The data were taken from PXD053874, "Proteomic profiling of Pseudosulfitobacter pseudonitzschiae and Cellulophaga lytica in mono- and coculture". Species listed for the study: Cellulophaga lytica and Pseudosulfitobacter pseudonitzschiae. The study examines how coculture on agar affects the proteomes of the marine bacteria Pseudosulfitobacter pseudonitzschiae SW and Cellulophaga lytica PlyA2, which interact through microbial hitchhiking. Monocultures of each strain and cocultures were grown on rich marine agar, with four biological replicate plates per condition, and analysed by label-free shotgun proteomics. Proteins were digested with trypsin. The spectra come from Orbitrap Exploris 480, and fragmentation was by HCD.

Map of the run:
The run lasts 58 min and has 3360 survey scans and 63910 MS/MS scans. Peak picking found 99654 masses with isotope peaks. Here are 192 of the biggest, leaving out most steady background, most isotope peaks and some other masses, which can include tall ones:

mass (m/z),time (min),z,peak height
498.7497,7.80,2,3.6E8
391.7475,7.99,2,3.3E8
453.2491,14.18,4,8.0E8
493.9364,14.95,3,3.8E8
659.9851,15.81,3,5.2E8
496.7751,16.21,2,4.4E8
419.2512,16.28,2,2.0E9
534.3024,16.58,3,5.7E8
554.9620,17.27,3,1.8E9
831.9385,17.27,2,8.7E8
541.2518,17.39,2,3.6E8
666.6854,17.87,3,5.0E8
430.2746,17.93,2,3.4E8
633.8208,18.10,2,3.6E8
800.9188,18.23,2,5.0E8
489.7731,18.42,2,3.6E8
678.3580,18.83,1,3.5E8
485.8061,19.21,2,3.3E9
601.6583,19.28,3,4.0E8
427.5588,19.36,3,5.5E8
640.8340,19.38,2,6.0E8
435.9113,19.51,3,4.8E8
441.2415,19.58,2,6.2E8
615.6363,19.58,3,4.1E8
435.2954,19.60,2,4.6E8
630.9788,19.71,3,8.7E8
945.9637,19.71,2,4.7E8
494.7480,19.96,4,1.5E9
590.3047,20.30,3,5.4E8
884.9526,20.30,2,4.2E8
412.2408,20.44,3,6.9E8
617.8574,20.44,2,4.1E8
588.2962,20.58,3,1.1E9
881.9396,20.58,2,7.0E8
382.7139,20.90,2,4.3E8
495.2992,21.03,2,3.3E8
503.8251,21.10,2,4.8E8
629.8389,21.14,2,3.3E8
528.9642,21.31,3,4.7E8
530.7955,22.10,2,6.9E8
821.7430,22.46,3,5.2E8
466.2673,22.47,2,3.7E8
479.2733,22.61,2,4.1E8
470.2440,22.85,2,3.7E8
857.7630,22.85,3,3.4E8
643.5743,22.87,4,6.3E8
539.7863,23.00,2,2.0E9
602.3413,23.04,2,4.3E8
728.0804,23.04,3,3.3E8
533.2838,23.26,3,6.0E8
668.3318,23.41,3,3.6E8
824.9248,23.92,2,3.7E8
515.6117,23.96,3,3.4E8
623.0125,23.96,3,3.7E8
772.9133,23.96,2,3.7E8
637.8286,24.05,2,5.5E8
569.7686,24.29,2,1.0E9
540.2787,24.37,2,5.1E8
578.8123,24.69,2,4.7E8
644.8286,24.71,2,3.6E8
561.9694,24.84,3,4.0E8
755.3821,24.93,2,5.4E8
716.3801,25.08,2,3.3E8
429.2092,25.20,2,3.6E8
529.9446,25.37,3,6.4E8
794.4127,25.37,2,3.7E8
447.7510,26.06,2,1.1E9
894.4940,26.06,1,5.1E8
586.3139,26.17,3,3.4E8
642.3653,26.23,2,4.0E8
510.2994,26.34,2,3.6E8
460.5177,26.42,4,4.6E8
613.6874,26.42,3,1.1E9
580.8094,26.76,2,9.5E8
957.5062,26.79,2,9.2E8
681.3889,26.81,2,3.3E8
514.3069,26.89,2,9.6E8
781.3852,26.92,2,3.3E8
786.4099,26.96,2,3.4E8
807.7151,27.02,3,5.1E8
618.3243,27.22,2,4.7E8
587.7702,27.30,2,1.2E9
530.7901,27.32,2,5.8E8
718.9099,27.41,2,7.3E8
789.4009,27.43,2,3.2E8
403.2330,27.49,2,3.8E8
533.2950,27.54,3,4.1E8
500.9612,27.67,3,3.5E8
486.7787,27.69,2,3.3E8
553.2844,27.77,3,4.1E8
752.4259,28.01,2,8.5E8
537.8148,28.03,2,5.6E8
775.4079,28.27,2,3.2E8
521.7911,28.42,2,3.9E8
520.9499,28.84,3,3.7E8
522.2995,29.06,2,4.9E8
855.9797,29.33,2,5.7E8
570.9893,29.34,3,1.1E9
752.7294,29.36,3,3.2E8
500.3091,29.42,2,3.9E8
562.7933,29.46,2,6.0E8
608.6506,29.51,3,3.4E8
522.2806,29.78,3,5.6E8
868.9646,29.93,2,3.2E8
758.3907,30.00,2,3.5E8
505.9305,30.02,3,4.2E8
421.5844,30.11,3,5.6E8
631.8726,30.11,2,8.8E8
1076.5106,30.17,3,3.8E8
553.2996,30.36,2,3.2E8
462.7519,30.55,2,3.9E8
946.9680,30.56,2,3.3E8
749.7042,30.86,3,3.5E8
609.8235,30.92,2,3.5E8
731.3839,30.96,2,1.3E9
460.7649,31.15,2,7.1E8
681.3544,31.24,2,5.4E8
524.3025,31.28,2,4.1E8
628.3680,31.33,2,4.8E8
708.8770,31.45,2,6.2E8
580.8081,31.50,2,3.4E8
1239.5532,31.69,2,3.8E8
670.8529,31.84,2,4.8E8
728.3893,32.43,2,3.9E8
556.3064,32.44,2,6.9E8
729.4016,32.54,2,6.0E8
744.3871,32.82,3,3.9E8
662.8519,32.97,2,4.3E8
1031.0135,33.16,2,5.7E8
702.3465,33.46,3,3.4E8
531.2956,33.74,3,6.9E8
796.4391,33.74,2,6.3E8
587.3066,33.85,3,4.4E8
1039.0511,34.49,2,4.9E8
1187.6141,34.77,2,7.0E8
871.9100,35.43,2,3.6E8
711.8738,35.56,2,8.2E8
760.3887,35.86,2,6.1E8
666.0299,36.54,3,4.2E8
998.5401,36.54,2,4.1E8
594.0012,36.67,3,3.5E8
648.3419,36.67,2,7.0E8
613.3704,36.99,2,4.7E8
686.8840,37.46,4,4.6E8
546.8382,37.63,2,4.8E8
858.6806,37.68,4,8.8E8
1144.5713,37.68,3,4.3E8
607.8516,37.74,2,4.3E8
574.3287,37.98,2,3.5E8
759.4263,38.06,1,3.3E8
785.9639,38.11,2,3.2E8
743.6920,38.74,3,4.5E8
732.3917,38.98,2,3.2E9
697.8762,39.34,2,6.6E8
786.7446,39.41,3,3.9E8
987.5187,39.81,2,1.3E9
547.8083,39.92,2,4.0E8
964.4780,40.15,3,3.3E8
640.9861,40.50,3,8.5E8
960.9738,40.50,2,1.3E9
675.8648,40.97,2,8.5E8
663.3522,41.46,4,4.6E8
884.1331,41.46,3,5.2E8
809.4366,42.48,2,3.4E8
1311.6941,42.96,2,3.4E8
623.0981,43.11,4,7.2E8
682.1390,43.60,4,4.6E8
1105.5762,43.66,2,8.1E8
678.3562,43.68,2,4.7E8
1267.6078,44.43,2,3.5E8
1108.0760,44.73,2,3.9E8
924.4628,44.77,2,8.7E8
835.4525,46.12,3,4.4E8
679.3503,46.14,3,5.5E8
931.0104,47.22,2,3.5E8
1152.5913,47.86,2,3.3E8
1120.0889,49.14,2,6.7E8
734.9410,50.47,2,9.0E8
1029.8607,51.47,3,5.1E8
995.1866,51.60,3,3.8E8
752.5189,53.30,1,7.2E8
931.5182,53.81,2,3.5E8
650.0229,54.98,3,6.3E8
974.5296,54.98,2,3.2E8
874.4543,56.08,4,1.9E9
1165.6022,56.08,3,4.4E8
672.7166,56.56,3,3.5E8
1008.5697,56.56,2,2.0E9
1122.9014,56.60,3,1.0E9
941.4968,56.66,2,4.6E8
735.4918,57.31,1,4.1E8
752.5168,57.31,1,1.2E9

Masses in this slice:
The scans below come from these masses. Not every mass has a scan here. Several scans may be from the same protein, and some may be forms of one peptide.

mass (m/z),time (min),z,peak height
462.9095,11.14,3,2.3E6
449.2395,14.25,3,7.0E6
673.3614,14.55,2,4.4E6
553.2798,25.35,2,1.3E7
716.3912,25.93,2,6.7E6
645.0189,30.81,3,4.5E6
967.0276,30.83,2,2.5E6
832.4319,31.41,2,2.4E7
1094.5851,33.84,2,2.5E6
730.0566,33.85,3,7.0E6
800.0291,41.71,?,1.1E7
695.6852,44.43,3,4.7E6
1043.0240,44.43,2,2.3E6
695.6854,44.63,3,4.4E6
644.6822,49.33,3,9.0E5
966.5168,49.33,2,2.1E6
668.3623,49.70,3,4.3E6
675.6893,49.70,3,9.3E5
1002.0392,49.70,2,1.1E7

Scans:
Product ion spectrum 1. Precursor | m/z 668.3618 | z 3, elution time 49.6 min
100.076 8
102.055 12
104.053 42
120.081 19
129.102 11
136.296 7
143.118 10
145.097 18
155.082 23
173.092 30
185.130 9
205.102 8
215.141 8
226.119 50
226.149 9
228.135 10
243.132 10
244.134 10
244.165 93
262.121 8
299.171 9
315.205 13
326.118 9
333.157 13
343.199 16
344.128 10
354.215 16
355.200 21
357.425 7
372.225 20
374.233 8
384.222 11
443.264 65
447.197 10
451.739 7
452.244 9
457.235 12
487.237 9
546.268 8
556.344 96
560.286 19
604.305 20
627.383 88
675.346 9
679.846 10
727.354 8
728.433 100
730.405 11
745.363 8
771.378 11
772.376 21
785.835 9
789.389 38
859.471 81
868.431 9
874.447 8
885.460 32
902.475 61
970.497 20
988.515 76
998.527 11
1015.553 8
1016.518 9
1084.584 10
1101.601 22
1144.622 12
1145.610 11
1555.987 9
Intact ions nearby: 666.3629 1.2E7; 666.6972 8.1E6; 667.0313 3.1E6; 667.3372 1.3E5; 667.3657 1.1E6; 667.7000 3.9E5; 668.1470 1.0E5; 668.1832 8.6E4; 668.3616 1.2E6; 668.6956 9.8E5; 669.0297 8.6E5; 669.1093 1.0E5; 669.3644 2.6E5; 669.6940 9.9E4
ID: ATAVNFANLLEMTAIAQPK, secure
Source protein: tRNA-2-methylthio-N(6)-dimethylallyladenosine synthase (miaB, F0RCB9)
Marked peaks:
y7 728.433
y5 556.344
y2 244.165
y6 627.383
y8 859.471
y9 988.515
y4 443.264
b9 902.475
b3-H2O 226.119
imm(M) 104.053
b8 789.389
b9-NH3 885.460
b2 173.092
b2-H2O 155.082
y10 1101.601
b8-NH3 772.376
y3-NH3 355.200
b6 604.305
y3 372.225
y9-H2O 970.497
imm(F) 120.081
a2 145.097
y3-H2O 354.215
b4 343.199
a4 315.205
internal NFA 333.157
b5 457.235
imm(E) 102.055
b10-NH3 998.527
internal AIAQ 384.222
y1-H2O 129.102
b8-H2O 771.378
b3 244.134
internal LE 243.132
y10-NH3 1084.584
internal NL 228.135
internal NFAN 447.197
internal AI 185.130
b7 675.346
internal ANL 299.171
b10 1015.553
internal LE-CO 215.141
internal NF 262.121

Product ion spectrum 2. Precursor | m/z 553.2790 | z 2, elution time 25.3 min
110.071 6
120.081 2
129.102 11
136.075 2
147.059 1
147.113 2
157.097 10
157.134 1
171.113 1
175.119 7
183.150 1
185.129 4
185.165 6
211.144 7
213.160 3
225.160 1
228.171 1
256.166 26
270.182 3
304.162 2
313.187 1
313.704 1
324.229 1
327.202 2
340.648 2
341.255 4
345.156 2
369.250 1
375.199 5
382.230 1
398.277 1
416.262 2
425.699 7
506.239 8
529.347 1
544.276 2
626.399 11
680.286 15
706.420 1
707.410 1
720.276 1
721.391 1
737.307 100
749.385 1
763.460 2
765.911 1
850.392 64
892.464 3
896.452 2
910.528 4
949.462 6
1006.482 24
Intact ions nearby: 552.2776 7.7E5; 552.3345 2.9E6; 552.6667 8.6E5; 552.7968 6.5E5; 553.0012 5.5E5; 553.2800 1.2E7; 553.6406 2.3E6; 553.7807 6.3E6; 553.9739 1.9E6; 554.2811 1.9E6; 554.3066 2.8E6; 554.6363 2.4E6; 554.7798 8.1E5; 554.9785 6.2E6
ID: VGVLGC[+71.0371]MAER, probable
Source protein: tRNA-2-methylthio-N(6)-dimethylallyladenosine synthase (miaB, F0RCB9)
Marked peaks:
y6 737.307
y7 850.392
b3 256.166
y9 1006.482
y5 680.286
a2 129.102
b2 157.097
y4 506.239
y1 175.119
y7^2+ 425.699
y8 949.462
internal VL-CO 185.165
y3 375.199
a4 341.255
internal GVL 270.182
internal VL 213.160
internal GVLG 327.202
y5^2+ 340.648
y2 304.162
precursor-H2O^2+ 544.276
internal LG 171.113
a3 228.171
b4 369.250
y6-NH3 720.276
Likely also present: KSGEAYIFHPIAVAR/3 at m/z 553.64, with y4 416.262, y5 529.347, y6 626.399, b7 749.385, y7 763.460, b8 896.452, y8 910.528

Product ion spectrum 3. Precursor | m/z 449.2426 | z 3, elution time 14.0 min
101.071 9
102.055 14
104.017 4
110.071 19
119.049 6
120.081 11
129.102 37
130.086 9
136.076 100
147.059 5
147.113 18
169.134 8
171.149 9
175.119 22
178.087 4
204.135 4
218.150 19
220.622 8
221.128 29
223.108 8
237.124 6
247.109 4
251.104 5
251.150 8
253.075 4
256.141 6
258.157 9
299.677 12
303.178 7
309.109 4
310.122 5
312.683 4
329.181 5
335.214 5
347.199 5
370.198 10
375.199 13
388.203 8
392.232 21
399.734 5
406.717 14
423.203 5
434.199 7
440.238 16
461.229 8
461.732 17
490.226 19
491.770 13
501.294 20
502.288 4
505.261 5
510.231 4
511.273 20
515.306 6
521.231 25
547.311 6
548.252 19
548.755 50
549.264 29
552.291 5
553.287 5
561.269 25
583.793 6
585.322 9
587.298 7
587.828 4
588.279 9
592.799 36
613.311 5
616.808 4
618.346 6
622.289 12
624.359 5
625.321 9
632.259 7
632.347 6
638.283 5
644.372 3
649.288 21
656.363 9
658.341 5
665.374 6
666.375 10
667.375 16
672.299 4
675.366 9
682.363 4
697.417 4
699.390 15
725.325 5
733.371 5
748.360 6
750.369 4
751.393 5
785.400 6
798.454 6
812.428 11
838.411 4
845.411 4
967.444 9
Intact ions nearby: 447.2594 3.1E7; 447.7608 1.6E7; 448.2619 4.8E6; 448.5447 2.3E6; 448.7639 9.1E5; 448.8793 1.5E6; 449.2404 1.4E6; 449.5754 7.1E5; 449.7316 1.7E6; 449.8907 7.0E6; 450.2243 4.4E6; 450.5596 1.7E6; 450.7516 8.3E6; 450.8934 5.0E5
ID: HIHLPVQSGSDR, probable
Source protein: tRNA-2-methylthio-N(6)-dimethylallyladenosine synthase (miaB, F0RCB9)
Marked peaks:
y5 521.231
y1 175.119
y6 649.288
b4 501.294
imm(H) 110.071
b5^2+ 299.677
b3-H2O 370.198
imm(Q) 101.071
b2 251.150
b3 388.203
y4 434.199
y6-NH3 632.259
y7 748.360
y8^2+ 423.203
b6 697.417
y8 845.411

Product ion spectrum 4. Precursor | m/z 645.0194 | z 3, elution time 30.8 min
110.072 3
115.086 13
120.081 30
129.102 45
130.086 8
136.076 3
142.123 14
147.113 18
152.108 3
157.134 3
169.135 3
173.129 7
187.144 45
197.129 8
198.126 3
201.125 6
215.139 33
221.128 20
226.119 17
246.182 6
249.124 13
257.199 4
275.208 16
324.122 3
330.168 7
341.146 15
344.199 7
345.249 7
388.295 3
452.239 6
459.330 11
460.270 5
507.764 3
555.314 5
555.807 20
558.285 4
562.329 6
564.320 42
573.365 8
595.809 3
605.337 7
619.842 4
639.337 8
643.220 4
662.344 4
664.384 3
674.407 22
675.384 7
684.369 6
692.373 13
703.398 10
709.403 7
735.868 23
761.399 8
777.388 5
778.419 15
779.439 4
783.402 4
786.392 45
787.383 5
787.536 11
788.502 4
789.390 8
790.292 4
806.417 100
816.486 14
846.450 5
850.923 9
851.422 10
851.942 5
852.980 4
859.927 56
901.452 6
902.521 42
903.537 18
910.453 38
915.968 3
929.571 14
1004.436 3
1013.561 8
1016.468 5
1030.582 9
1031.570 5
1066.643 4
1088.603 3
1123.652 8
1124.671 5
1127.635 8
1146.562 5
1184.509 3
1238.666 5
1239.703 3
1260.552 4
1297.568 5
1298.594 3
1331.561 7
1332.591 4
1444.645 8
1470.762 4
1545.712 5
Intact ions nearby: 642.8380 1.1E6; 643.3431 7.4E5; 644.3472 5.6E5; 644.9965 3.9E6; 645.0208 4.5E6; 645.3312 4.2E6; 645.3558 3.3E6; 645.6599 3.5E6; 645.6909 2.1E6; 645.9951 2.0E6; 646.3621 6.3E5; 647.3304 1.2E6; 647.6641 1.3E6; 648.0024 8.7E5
ID: IRFSTSNPQDLTLDVVK, secure
Source protein: tRNA-2-methylthio-N(6)-dimethylallyladenosine synthase (miaB, F0RCB9)
Marked peaks:
b7 806.417
b14-NH3^2+ 786.392
y1-H2O 129.102
y10^2+ 564.320
y8 902.521
imm(F) 120.081
y6 674.407
y10-NH3^2+ 555.807
y1 147.113
internal PQD 341.146
a7 778.419
b6 692.373
y9 1030.582
b7-NH3 789.390
precursor-NH3^3+ 639.337
y5 573.365
y10 1127.635
y9-NH3 1013.561
y1-NH3 130.086
b5 605.337
internal DLT 330.168
y3 345.249
y3^2+ 173.129
y2 246.182
b8^2+ 452.239
b10 1146.562
y10-H2O^2+ 555.314

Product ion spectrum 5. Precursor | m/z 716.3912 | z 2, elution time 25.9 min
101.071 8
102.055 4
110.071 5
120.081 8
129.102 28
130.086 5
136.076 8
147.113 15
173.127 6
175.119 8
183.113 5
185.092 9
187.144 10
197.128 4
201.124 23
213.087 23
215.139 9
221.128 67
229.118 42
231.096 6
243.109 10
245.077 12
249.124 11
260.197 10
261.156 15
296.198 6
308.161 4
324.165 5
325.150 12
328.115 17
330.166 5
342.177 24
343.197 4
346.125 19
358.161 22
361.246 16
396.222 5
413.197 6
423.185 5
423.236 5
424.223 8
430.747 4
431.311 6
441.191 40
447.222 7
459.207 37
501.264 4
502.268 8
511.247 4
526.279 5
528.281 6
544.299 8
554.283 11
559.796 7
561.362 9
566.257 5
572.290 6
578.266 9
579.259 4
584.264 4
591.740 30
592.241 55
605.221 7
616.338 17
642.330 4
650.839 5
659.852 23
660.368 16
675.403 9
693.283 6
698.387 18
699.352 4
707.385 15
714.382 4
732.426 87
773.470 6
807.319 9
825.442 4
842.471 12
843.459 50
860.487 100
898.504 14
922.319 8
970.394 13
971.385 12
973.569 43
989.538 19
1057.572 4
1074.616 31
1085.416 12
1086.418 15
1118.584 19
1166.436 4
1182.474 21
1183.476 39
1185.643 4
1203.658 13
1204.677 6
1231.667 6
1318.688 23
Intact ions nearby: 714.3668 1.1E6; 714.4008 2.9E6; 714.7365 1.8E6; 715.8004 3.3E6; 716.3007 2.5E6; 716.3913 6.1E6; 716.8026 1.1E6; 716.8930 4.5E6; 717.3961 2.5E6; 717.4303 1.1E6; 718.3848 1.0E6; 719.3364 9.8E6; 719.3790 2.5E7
ID: IDETIQGNSLTLK, secure
Source protein: tRNA-2-methylthio-N(6)-dimethylallyladenosine synthase (miaB, F0RCB9)
Marked peaks:
y8 860.487
y7 732.426
y8-NH3 843.459
y9 973.569
b2 229.118
b4 459.207
y10 1074.616
y1-H2O 129.102
a2 201.124
internal ET-H2O 213.087
y12 1318.688
y12^2+ 659.852
b3 358.161
internal DET 346.125
internal DET-H2O 328.115
y3 361.246
precursor-H2O^2+ 707.385
y1 147.113
y11 1203.658
y8-H2O 842.471
internal DE 245.077
b5-H2O 554.283
internal TI-CO 187.144
y2 260.197
y5 561.362
y6 675.403
internal TI 215.139
a5 544.299
imm(Q) 101.071
internal ET 231.096
b5 572.290
a3 330.166
y12-H2O^2+ 650.839
y1-NH3 130.086
internal TI-H2O 197.128
y8^2+ 430.747
internal TIQ 343.197
imm(E) 102.055
y11-H2O 1185.643

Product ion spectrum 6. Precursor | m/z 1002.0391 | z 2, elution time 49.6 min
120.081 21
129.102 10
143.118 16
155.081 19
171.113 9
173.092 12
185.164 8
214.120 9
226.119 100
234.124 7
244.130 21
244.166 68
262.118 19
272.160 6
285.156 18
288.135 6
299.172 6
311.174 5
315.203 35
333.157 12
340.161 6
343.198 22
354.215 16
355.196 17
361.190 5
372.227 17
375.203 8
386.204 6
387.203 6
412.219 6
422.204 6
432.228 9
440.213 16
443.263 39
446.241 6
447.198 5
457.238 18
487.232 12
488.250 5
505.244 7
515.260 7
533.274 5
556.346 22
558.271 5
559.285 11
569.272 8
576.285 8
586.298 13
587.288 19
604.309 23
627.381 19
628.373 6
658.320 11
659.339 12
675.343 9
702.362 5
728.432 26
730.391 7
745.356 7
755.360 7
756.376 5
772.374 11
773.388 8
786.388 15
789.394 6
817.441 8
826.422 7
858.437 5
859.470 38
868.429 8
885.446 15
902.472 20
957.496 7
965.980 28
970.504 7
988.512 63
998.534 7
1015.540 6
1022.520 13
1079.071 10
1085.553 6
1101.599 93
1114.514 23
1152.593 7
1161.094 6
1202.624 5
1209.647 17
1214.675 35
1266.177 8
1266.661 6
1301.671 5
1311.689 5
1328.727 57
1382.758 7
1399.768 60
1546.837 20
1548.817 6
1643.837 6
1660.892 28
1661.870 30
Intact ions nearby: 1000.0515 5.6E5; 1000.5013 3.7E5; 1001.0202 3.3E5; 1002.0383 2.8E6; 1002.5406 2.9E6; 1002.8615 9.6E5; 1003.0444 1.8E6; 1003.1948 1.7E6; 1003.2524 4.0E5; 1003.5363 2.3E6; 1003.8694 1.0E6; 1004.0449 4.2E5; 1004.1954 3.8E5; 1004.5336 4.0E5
Same neutral mass as scan 1, at another charge and at about the same time. Recurring here: scan 1's y3, y4, y5, y6, y7, y8, y9 and y10.
ID: ATAVNFANLLEMTAIAQPK, secure
Source protein: tRNA-2-methylthio-N(6)-dimethylallyladenosine synthase (miaB, F0RCB9)
Marked peaks:
b3-H2O 226.119
y10 1101.599
y2 244.166
y9 988.512
y13 1399.768
y12 1328.727
y4 443.263
y8 859.470
y11 1214.675
a4 315.203
y15 1660.892
y7 728.432
b6 604.309
b4 343.198
y5 556.346
b3 244.130
imm(F) 120.081
b9 902.472
y14 1546.837
b6-NH3 587.288
b2-H2O 155.081
y6 627.381
internal NF 262.118
b5 457.238
internal AVN 285.156
y3 372.227
y3-NH3 355.196
b5-NH3 440.213
y3-H2O 354.215
internal AV-CO 143.118
b9-NH3 885.446
b6-H2O 586.298
b2 173.092
internal NFA 333.157
b8-NH3 772.374
b7-NH3 658.320
y1-H2O 129.102
b7 675.343
internal AV 171.113
internal AVNF 432.228
internal VN 214.120
y9-H2O 970.504
internal NF-CO 234.124
y18-H2O^2+ 957.496
y13-NH3 1382.758
b10-NH3 998.534
internal TAVN 386.204
b10 1015.540
internal TAV 272.160
internal ANL 299.172
internal FANL 446.241
b8 789.394
y15-NH3 1643.837
internal VNF 361.190
y12-NH3 1311.689
internal NFAN 447.198

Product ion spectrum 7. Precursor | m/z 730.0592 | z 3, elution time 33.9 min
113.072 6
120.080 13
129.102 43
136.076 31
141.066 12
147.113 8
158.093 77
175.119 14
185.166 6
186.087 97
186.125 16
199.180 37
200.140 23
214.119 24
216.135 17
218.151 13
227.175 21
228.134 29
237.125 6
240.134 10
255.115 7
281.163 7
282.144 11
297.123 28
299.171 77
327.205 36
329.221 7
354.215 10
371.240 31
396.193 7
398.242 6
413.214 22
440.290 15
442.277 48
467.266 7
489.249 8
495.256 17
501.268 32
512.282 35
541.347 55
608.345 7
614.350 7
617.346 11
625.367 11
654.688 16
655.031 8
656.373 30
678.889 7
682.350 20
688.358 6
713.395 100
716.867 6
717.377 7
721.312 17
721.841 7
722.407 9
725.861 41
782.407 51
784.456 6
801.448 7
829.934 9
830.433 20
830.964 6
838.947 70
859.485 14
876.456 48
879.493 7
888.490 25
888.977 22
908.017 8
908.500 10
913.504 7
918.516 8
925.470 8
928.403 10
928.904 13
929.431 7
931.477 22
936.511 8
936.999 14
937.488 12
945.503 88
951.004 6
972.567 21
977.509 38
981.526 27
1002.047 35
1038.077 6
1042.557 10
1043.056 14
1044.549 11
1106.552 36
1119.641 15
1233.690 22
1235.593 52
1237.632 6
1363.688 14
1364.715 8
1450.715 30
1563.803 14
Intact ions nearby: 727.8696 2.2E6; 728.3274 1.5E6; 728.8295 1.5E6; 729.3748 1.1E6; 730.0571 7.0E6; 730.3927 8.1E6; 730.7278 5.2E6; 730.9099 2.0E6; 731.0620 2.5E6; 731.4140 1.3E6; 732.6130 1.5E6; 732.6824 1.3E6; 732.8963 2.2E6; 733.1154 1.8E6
ID: NAINVILSKEETYGDVAPVR, secure
Source protein: tRNA-2-methylthio-N(6)-dimethylallyladenosine synthase (miaB, F0RCB9)
Marked peaks:
y7 713.395
b2 186.087
y17^2+ 945.503
b3 299.171
a2 158.093
y15^2+ 838.947
y5 541.347
y11 1235.593
y14^2+ 782.407
y8 876.456
y4 442.277
y13^2+ 725.861
y9 977.509
internal IL-CO 199.180
y10 1106.552
internal INV 327.205
y18^2+ 1002.047
b5 512.282
y3 371.240
imm(Y) 136.076
y13 1450.715
y6 656.373
internal IN 228.134
y16^2+ 888.490
internal NV 214.119
internal IN-CO 200.140
b4 413.214
internal IL 227.175
y12^2+ 682.350
y15-NH3^2+ 830.433
internal SK 216.135
b5-NH3 495.256
y3^2+ 186.125
internal INVI 440.290
y1 175.119
y14 1563.803
y17-NH3^2+ 936.999
y12 1363.688
b6 625.367
b3-NH3 282.144
y3-NH3 354.215
y15-H2O^2+ 829.934
b6-NH3 608.345
internal LSK 329.221
b3-H2O 281.163
b4-NH3 396.193
internal AINV 398.242

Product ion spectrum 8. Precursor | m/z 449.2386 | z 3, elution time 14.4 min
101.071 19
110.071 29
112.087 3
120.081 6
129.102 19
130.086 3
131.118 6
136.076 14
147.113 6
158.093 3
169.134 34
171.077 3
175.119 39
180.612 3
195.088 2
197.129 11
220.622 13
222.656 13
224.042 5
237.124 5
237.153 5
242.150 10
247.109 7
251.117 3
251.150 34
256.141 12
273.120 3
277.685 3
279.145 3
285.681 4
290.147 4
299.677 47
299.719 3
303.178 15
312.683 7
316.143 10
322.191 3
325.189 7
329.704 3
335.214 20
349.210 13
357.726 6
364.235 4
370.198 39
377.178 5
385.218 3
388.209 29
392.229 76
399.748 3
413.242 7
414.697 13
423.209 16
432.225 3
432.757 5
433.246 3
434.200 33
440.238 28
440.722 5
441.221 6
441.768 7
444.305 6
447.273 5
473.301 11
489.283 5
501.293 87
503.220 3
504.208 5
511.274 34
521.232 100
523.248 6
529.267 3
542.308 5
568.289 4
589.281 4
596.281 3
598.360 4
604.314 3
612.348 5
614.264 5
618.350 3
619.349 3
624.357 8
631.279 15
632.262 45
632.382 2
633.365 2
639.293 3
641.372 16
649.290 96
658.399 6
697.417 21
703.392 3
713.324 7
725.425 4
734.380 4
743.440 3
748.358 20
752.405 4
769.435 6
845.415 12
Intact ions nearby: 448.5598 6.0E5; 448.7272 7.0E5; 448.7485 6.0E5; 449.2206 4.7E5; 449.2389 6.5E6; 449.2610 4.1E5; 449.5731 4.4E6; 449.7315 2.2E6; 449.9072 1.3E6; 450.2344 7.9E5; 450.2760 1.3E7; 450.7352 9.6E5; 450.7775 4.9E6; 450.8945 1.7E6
Same precursor as scan 3 and at about the same time. Recurring here: scan 3's b6, y1, y4, y5, y6, y7, y8 and y8^2+.
ID: HIHLPVQSGSDR, secure
Source protein: tRNA-2-methylthio-N(6)-dimethylallyladenosine synthase (miaB, F0RCB9)
Marked peaks:
y5 521.232
y6 649.290
b4 501.293
b5^2+ 299.677
y6-NH3 632.262
b3-H2O 370.198
y1 175.119
b2 251.150
internal PV-CO 169.134
y4 434.200
imm(H) 110.071
b3 388.209
b6 697.417
y7 748.358
imm(Q) 101.071
y8^2+ 423.209
y6-H2O 631.279
y8-NH3^2+ 414.697
b6^2+ 349.210
y8 845.415
a4 473.301
internal PV 197.129
y6-H2O^2+ 316.143
b7^2+ 413.242
internal PVQ 325.189
y3 377.178
internal HLPV 447.273
y5-NH3 504.208
y2 290.147
internal IHL 364.235
y1-NH3 158.093
y2-NH3 273.120
y5-H2O 503.220
imm(R-NH3) 112.087

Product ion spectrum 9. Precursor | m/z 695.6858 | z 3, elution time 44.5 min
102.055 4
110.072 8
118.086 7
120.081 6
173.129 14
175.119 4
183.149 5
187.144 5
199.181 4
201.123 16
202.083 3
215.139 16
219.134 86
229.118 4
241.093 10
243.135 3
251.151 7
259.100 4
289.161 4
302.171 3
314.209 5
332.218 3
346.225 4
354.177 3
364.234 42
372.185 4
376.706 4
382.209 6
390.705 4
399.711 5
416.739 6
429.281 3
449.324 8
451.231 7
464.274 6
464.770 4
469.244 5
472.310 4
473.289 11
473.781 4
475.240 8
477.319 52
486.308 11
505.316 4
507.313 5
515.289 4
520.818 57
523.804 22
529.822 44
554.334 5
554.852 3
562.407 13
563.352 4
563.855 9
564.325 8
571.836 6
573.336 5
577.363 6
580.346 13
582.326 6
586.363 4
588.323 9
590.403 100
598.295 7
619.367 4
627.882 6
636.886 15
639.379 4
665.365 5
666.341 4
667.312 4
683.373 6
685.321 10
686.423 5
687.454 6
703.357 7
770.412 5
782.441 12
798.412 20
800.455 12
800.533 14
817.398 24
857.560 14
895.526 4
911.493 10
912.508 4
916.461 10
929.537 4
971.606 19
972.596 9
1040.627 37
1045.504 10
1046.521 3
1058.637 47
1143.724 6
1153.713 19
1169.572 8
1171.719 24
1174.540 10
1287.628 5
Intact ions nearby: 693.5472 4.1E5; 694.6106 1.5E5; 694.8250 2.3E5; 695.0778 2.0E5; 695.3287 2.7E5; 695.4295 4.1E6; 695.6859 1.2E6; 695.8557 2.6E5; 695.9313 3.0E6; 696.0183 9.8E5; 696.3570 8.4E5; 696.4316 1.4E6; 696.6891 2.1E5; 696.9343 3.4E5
ID: SREPQSILEEVNDLWNR, probable
Source protein: tRNA-2-methylthio-N(6)-dimethylallyladenosine synthase (miaB, F0RCB9)
Marked peaks:
y6 817.398
b7 798.412
y8 1045.504
b8 911.493
y7 916.461
b6 685.321
y9 1174.540
y4 588.323
b10 1169.572
y3 475.240
y5 703.357
b5 598.295
a7 770.412
b7^2+ 399.711
y10 1287.628
y1 175.119
b6-H2O 667.312
imm(E) 102.055
b7-H2O^2+ 390.705
y2 289.161
Likely also present: LLHLLPIGNSLTV/2 at m/z 695.43, with y1 118.086, y2 219.134, y3 332.218, b3 364.234, b4 477.319, b5 590.403, b6 687.454, y8 800.455, b7 800.533, b8 857.560, b9 971.606, b10 1058.637, b11 1171.719

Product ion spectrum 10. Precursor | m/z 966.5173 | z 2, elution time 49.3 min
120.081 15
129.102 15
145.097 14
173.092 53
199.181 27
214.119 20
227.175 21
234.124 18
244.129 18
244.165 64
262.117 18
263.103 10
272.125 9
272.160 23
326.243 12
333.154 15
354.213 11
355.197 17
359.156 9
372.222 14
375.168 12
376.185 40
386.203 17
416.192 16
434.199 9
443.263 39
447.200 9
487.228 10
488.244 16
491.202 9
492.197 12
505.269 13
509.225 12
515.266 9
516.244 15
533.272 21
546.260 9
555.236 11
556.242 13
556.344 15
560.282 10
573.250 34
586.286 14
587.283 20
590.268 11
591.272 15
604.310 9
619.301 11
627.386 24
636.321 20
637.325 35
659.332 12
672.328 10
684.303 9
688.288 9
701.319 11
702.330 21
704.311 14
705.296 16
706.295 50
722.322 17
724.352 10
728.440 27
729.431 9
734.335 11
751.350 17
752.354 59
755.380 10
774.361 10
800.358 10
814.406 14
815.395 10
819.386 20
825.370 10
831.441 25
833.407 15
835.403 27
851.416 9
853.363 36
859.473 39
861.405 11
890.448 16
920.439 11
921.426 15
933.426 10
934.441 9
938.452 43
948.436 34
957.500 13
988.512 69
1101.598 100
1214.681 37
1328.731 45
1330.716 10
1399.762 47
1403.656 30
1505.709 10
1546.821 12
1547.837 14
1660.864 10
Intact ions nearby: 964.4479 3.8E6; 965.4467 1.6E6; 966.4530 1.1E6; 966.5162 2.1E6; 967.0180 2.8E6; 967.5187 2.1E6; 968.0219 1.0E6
Relative to scan 1, the neutral mass is about 71.04 Da lighter. Recurring here: scan 1's y3, y4, y5, y6, y7, y8, y9 and y10. Moved by the same mass: that scan's b3 to 173.092 (b2 here), b4 to 272.160 (b3 here), b6 to 533.272 (b5 here), b7 to 604.310 (b6 here), b9 to 831.441 (b8 here).
ID: TAVNFANLLEMTAIAQPK, secure
Source protein: tRNA-2-methylthio-N(6)-dimethylallyladenosine synthase (miaB, F0RCB9)
Marked peaks:
y10 1101.598
y9 988.512
y2 244.165
b2 173.092
y13 1399.762
y12 1328.731
y8 859.473
y4 443.263
y11 1214.681
y7 728.440
internal LL-CO 199.181
b8 831.441
y6 627.386
b3 272.160
b5 533.272
internal LL 227.175
b6-NH3 587.283
internal VN 214.119
internal NF-CO 234.124
internal NF 262.117
b4 386.203
y3-NH3 355.197
y1-H2O 129.102
b5-NH3 516.244
y5 556.344
internal NFA 333.154
imm(F) 120.081
y3 372.222
y14 iso1 1547.837
a2 145.097
b8-NH3 814.406
precursor-H2O^2+ 957.500
y14 1546.821
y3-H2O 354.213
b7-NH3 701.319
y15 1660.864
b6 604.310
b5-H2O 515.266
internal NFAN 447.200

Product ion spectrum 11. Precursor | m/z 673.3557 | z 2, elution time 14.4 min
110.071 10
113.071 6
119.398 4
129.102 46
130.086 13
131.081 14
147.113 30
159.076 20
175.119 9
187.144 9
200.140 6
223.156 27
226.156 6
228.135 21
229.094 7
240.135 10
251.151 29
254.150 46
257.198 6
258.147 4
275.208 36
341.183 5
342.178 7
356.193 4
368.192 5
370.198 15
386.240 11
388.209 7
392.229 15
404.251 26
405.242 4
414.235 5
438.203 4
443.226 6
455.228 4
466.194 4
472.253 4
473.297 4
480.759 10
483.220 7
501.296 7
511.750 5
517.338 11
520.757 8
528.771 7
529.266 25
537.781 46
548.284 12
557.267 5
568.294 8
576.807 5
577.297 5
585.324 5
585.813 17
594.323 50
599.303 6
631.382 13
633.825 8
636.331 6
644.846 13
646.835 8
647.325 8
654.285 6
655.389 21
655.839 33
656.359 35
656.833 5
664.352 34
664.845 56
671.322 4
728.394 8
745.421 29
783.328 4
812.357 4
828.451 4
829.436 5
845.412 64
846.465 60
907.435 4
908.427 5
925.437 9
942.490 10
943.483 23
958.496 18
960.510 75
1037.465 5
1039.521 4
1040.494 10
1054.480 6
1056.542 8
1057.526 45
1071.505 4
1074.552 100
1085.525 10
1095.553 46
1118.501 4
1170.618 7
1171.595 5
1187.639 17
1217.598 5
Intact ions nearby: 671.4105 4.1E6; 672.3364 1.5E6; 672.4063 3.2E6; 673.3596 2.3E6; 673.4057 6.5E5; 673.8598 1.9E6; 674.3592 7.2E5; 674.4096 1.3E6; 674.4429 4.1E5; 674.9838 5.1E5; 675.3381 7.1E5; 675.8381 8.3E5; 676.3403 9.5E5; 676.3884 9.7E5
Same neutral mass as scan 8, at another charge and at about the same time. Recurring here: scan 8's b2, b3, b4, y1 and y8.
ID: HIHLPVQSGSDR, probable
Source protein: tRNA-2-methylthio-N(6)-dimethylallyladenosine synthase (miaB, F0RCB9)
Marked peaks:
y8 845.412
precursor-NH3^2+ 664.845
y10 1095.553
precursor-H2O^2+ 664.352
b2 251.151
a2 223.156
y9 958.496
b3-H2O 370.198
y10^2+ 548.284
imm(H) 110.071
y1 175.119
b3 388.209
b4 501.296
b11-H2O^2+ 577.297
b11 1171.595
a4 473.297

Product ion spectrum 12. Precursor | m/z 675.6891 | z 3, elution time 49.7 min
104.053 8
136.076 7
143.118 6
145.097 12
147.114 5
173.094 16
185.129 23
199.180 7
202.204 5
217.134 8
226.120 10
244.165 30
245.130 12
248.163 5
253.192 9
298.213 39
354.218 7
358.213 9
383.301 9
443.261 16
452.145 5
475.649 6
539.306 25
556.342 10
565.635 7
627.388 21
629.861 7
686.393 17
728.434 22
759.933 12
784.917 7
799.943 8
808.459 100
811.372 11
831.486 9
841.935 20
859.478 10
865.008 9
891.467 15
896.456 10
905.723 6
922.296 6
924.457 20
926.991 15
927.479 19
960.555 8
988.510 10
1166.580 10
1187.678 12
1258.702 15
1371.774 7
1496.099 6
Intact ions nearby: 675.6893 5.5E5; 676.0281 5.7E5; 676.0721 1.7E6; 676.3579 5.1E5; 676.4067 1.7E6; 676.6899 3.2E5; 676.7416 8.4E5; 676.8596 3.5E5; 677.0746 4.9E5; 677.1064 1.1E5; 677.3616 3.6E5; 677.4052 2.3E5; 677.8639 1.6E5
ID: no confident match

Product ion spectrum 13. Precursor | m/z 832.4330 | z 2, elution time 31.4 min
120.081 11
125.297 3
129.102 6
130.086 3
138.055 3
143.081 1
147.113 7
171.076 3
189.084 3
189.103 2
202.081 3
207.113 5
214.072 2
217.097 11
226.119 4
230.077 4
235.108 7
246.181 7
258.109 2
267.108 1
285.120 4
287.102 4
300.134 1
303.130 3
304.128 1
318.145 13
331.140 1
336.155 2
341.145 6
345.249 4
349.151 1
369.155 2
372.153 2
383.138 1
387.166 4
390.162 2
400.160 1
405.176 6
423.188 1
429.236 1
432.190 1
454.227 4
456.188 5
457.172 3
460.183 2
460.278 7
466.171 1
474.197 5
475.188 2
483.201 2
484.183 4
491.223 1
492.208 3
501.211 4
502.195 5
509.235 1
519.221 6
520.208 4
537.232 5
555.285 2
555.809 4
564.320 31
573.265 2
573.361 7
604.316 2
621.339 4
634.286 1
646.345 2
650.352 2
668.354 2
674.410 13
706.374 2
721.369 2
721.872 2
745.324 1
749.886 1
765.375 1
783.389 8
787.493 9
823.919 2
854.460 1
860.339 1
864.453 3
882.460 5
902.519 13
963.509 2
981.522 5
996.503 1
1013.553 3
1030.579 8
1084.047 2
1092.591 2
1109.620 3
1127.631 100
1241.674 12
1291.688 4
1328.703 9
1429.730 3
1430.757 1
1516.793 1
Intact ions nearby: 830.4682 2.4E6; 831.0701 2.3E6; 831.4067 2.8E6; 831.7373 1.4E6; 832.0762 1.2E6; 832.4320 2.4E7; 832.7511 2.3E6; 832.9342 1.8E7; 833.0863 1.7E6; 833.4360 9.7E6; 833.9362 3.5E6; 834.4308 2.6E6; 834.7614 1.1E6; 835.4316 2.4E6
Relative to scan 4, the neutral mass is about 269.18 Da lighter. Recurring here: that scan's y2, y3, y5, y6, y8, y9, y10 and y10^2+. Moved by the same mass: scan 4's b5 to 336.155 (b3 here), b6 to 423.188 (b4 here), b7 to 537.232 (b5 here).
ID: FSTSNPQDLTLDVVK, secure
Source protein: tRNA-2-methylthio-N(6)-dimethylallyladenosine synthase (miaB, F0RCB9)
Marked peaks:
y10 1127.631
y10^2+ 564.320
y8 902.519
b3-H2O 318.145
y6 674.410
y11 1241.674
imm(F) 120.081
b2-H2O 217.097
y12 1328.703
y7 787.493
y9 1030.579
y5 573.361
y2 246.181
y4 460.278
y1 147.113
b2 235.108
b4-H2O 405.176
y1-H2O 129.102
b5-H2O 519.221
internal PQD 341.145
b5 537.232
a2 207.113
internal TSN-H2O 285.120
y3 345.249
internal PQ 226.119
internal PQDL 454.227
b5-NH3 520.208
y11^2+ 621.339
y10-NH3^2+ 555.809
y10-H2O 1109.620
y9-NH3 1013.553
internal TSN 303.130
internal SN 202.081
y1-NH3 130.086
precursor-NH3^2+ 823.919
internal STSN 390.162
b3 336.155
y13-H2O^2+ 706.374
b4 423.188
internal TLDV 429.236
y14-H2O^2+ 749.886
b6 634.286
b8-NH3 860.339
a5 509.235
y14 1516.793

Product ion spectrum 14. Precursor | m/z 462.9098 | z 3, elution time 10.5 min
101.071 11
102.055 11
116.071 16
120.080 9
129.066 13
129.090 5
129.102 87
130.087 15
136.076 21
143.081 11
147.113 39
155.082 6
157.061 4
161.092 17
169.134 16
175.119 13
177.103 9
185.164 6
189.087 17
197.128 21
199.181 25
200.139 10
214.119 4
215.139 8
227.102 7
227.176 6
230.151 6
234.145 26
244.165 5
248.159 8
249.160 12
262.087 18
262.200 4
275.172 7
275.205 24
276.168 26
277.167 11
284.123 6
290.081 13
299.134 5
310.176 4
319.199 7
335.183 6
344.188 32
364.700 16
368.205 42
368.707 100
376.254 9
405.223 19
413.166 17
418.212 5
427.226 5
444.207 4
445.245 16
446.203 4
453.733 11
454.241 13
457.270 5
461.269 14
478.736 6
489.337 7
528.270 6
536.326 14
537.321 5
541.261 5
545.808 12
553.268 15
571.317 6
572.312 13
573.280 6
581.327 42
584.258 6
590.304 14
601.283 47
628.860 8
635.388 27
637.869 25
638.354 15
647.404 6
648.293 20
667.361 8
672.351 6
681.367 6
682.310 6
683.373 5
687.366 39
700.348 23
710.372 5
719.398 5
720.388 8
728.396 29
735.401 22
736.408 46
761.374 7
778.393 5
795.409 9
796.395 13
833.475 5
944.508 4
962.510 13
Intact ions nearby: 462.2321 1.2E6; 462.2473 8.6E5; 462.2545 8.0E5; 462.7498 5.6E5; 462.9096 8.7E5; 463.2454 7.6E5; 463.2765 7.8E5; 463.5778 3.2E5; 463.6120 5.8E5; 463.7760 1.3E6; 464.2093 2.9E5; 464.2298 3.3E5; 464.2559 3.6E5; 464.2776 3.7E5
ID: KLEDDVPEADKK, secure
Source protein: tRNA-2-methylthio-N(6)-dimethylallyladenosine synthase (miaB, F0RCB9)
Marked peaks:
y1-H2O 129.102
b5 601.283
y1 147.113
y6 687.366
y6^2+ 344.188
y2 275.205
b6 700.348
y1-NH3 130.087
y4 461.269
y5 590.304
y5-H2O 572.312
imm(E) 102.055
y10^2+ 573.280
y6-H2O^2+ 335.183
b5-NH3 584.258
a6 672.351

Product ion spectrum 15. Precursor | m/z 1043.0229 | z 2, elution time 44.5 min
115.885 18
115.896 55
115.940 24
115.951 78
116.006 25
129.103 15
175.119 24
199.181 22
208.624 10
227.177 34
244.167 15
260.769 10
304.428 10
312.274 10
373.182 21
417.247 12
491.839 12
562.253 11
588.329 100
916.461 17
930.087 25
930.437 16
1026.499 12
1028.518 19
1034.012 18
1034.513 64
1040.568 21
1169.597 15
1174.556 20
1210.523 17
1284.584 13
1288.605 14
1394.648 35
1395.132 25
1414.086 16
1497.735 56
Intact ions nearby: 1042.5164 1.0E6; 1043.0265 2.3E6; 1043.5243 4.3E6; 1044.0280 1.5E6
Same neutral mass as scan 9, in a different charge state and at about the same time. The peaks in common include scan 9's b10, y1, y4, y7 and y9.
ID: SREPQSILEEVNDLWNR, probable
Source protein: tRNA-2-methylthio-N(6)-dimethylallyladenosine synthase (miaB, F0RCB9)
Marked peaks:
y4 588.329
precursor-NH3^2+ 1034.513
b13 1497.735
y1 175.119
b3 373.182
y9 1174.556
precursor-H2O^2+ 1034.012
y7 916.461
b10 1169.597

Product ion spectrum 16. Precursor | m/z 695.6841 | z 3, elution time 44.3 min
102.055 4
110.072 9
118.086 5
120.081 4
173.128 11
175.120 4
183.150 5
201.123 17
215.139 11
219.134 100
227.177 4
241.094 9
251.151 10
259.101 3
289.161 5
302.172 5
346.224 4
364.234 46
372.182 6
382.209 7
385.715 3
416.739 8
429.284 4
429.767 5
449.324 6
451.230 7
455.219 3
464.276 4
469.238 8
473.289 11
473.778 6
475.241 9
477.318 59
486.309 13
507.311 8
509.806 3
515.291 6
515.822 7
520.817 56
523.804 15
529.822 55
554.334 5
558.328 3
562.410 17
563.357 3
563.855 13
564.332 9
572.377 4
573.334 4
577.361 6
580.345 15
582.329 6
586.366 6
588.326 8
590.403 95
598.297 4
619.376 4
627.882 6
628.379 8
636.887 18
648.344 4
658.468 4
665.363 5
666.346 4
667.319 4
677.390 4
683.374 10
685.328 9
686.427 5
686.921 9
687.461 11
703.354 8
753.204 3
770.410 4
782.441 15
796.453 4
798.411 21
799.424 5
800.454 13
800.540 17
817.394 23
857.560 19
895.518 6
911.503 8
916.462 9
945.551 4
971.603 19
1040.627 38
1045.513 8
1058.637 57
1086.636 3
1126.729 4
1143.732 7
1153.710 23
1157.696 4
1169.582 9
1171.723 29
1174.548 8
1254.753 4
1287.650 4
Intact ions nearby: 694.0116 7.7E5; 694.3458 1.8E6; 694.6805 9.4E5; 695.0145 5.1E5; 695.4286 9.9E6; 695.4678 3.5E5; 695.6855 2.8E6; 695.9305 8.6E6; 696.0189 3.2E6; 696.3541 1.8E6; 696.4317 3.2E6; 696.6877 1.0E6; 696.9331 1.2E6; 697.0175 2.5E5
Same neutral mass as scan 15, in a different charge state and at about the same time. Shared peaks include scan 15's b10, y1, y4, y7 and y9.
ID: SREPQSILEEVNDLWNR, probable
Source protein: tRNA-2-methylthio-N(6)-dimethylallyladenosine synthase (miaB, F0RCB9)
Marked peaks:
y6 817.394
b7 798.411
b6 685.328
b10 1169.582
y3 475.241
y7 916.462
y4 588.326
y9 1174.548
b8 911.503
y5 703.354
y8 1045.513
y2 289.161
y10 1287.650
y1 175.120
b5 598.297
b6-H2O 667.319
imm(E) 102.055
Likely also present: LLHLLPIGNSLTV/2 at m/z 695.43, with y1 118.086, y2 219.134, b2 227.177, b3 364.234, b4 477.318, b5 590.403, b6 687.461, y8 800.454, b7 800.540, b8 857.560, b9 971.603, b10 1058.637, b11 1171.723

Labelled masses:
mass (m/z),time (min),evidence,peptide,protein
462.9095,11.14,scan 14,KLEDDVPEADKK,miaB
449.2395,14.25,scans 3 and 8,HIHLPVQSGSDR,miaB
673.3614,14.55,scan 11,HIHLPVQSGSDR,miaB
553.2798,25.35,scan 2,VGVLGC[+71.0371]MAER,miaB
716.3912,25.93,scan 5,IDETIQGNSLTLK,miaB
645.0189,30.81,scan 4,IRFSTSNPQDLTLDVVK,miaB
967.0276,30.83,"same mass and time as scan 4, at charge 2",IRFSTSNPQDLTLDVVK,miaB
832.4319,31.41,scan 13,FSTSNPQDLTLDVVK,miaB
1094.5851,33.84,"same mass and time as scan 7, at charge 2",NAINVILSKEETYGDVAPVR,miaB
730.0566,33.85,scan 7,NAINVILSKEETYGDVAPVR,miaB
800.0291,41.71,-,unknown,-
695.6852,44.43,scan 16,SREPQSILEEVNDLWNR,miaB
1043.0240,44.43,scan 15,SREPQSILEEVNDLWNR,miaB
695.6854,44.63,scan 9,SREPQSILEEVNDLWNR,miaB
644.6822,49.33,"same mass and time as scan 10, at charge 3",TAVNFANLLEMTAIAQPK,miaB
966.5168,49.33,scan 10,TAVNFANLLEMTAIAQPK,miaB
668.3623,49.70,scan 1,ATAVNFANLLEMTAIAQPK,miaB
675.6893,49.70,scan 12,unknown,-
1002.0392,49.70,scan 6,ATAVNFANLLEMTAIAQPK,miaB

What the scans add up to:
- Scans 1, 2, 3, 4, 5, 6, 7, 8, 9, 10, 11, 13, 14, 15 and 16: 10 peptides of tRNA-2-methylthio-N(6)-dimethylallyladenosine synthase (miaB, F0RCB9). These scans cover residues 7-19, 100-109, 145-164, 198-214, 249-267, 270-286, 297-308 and 385-396 of its 480 residues.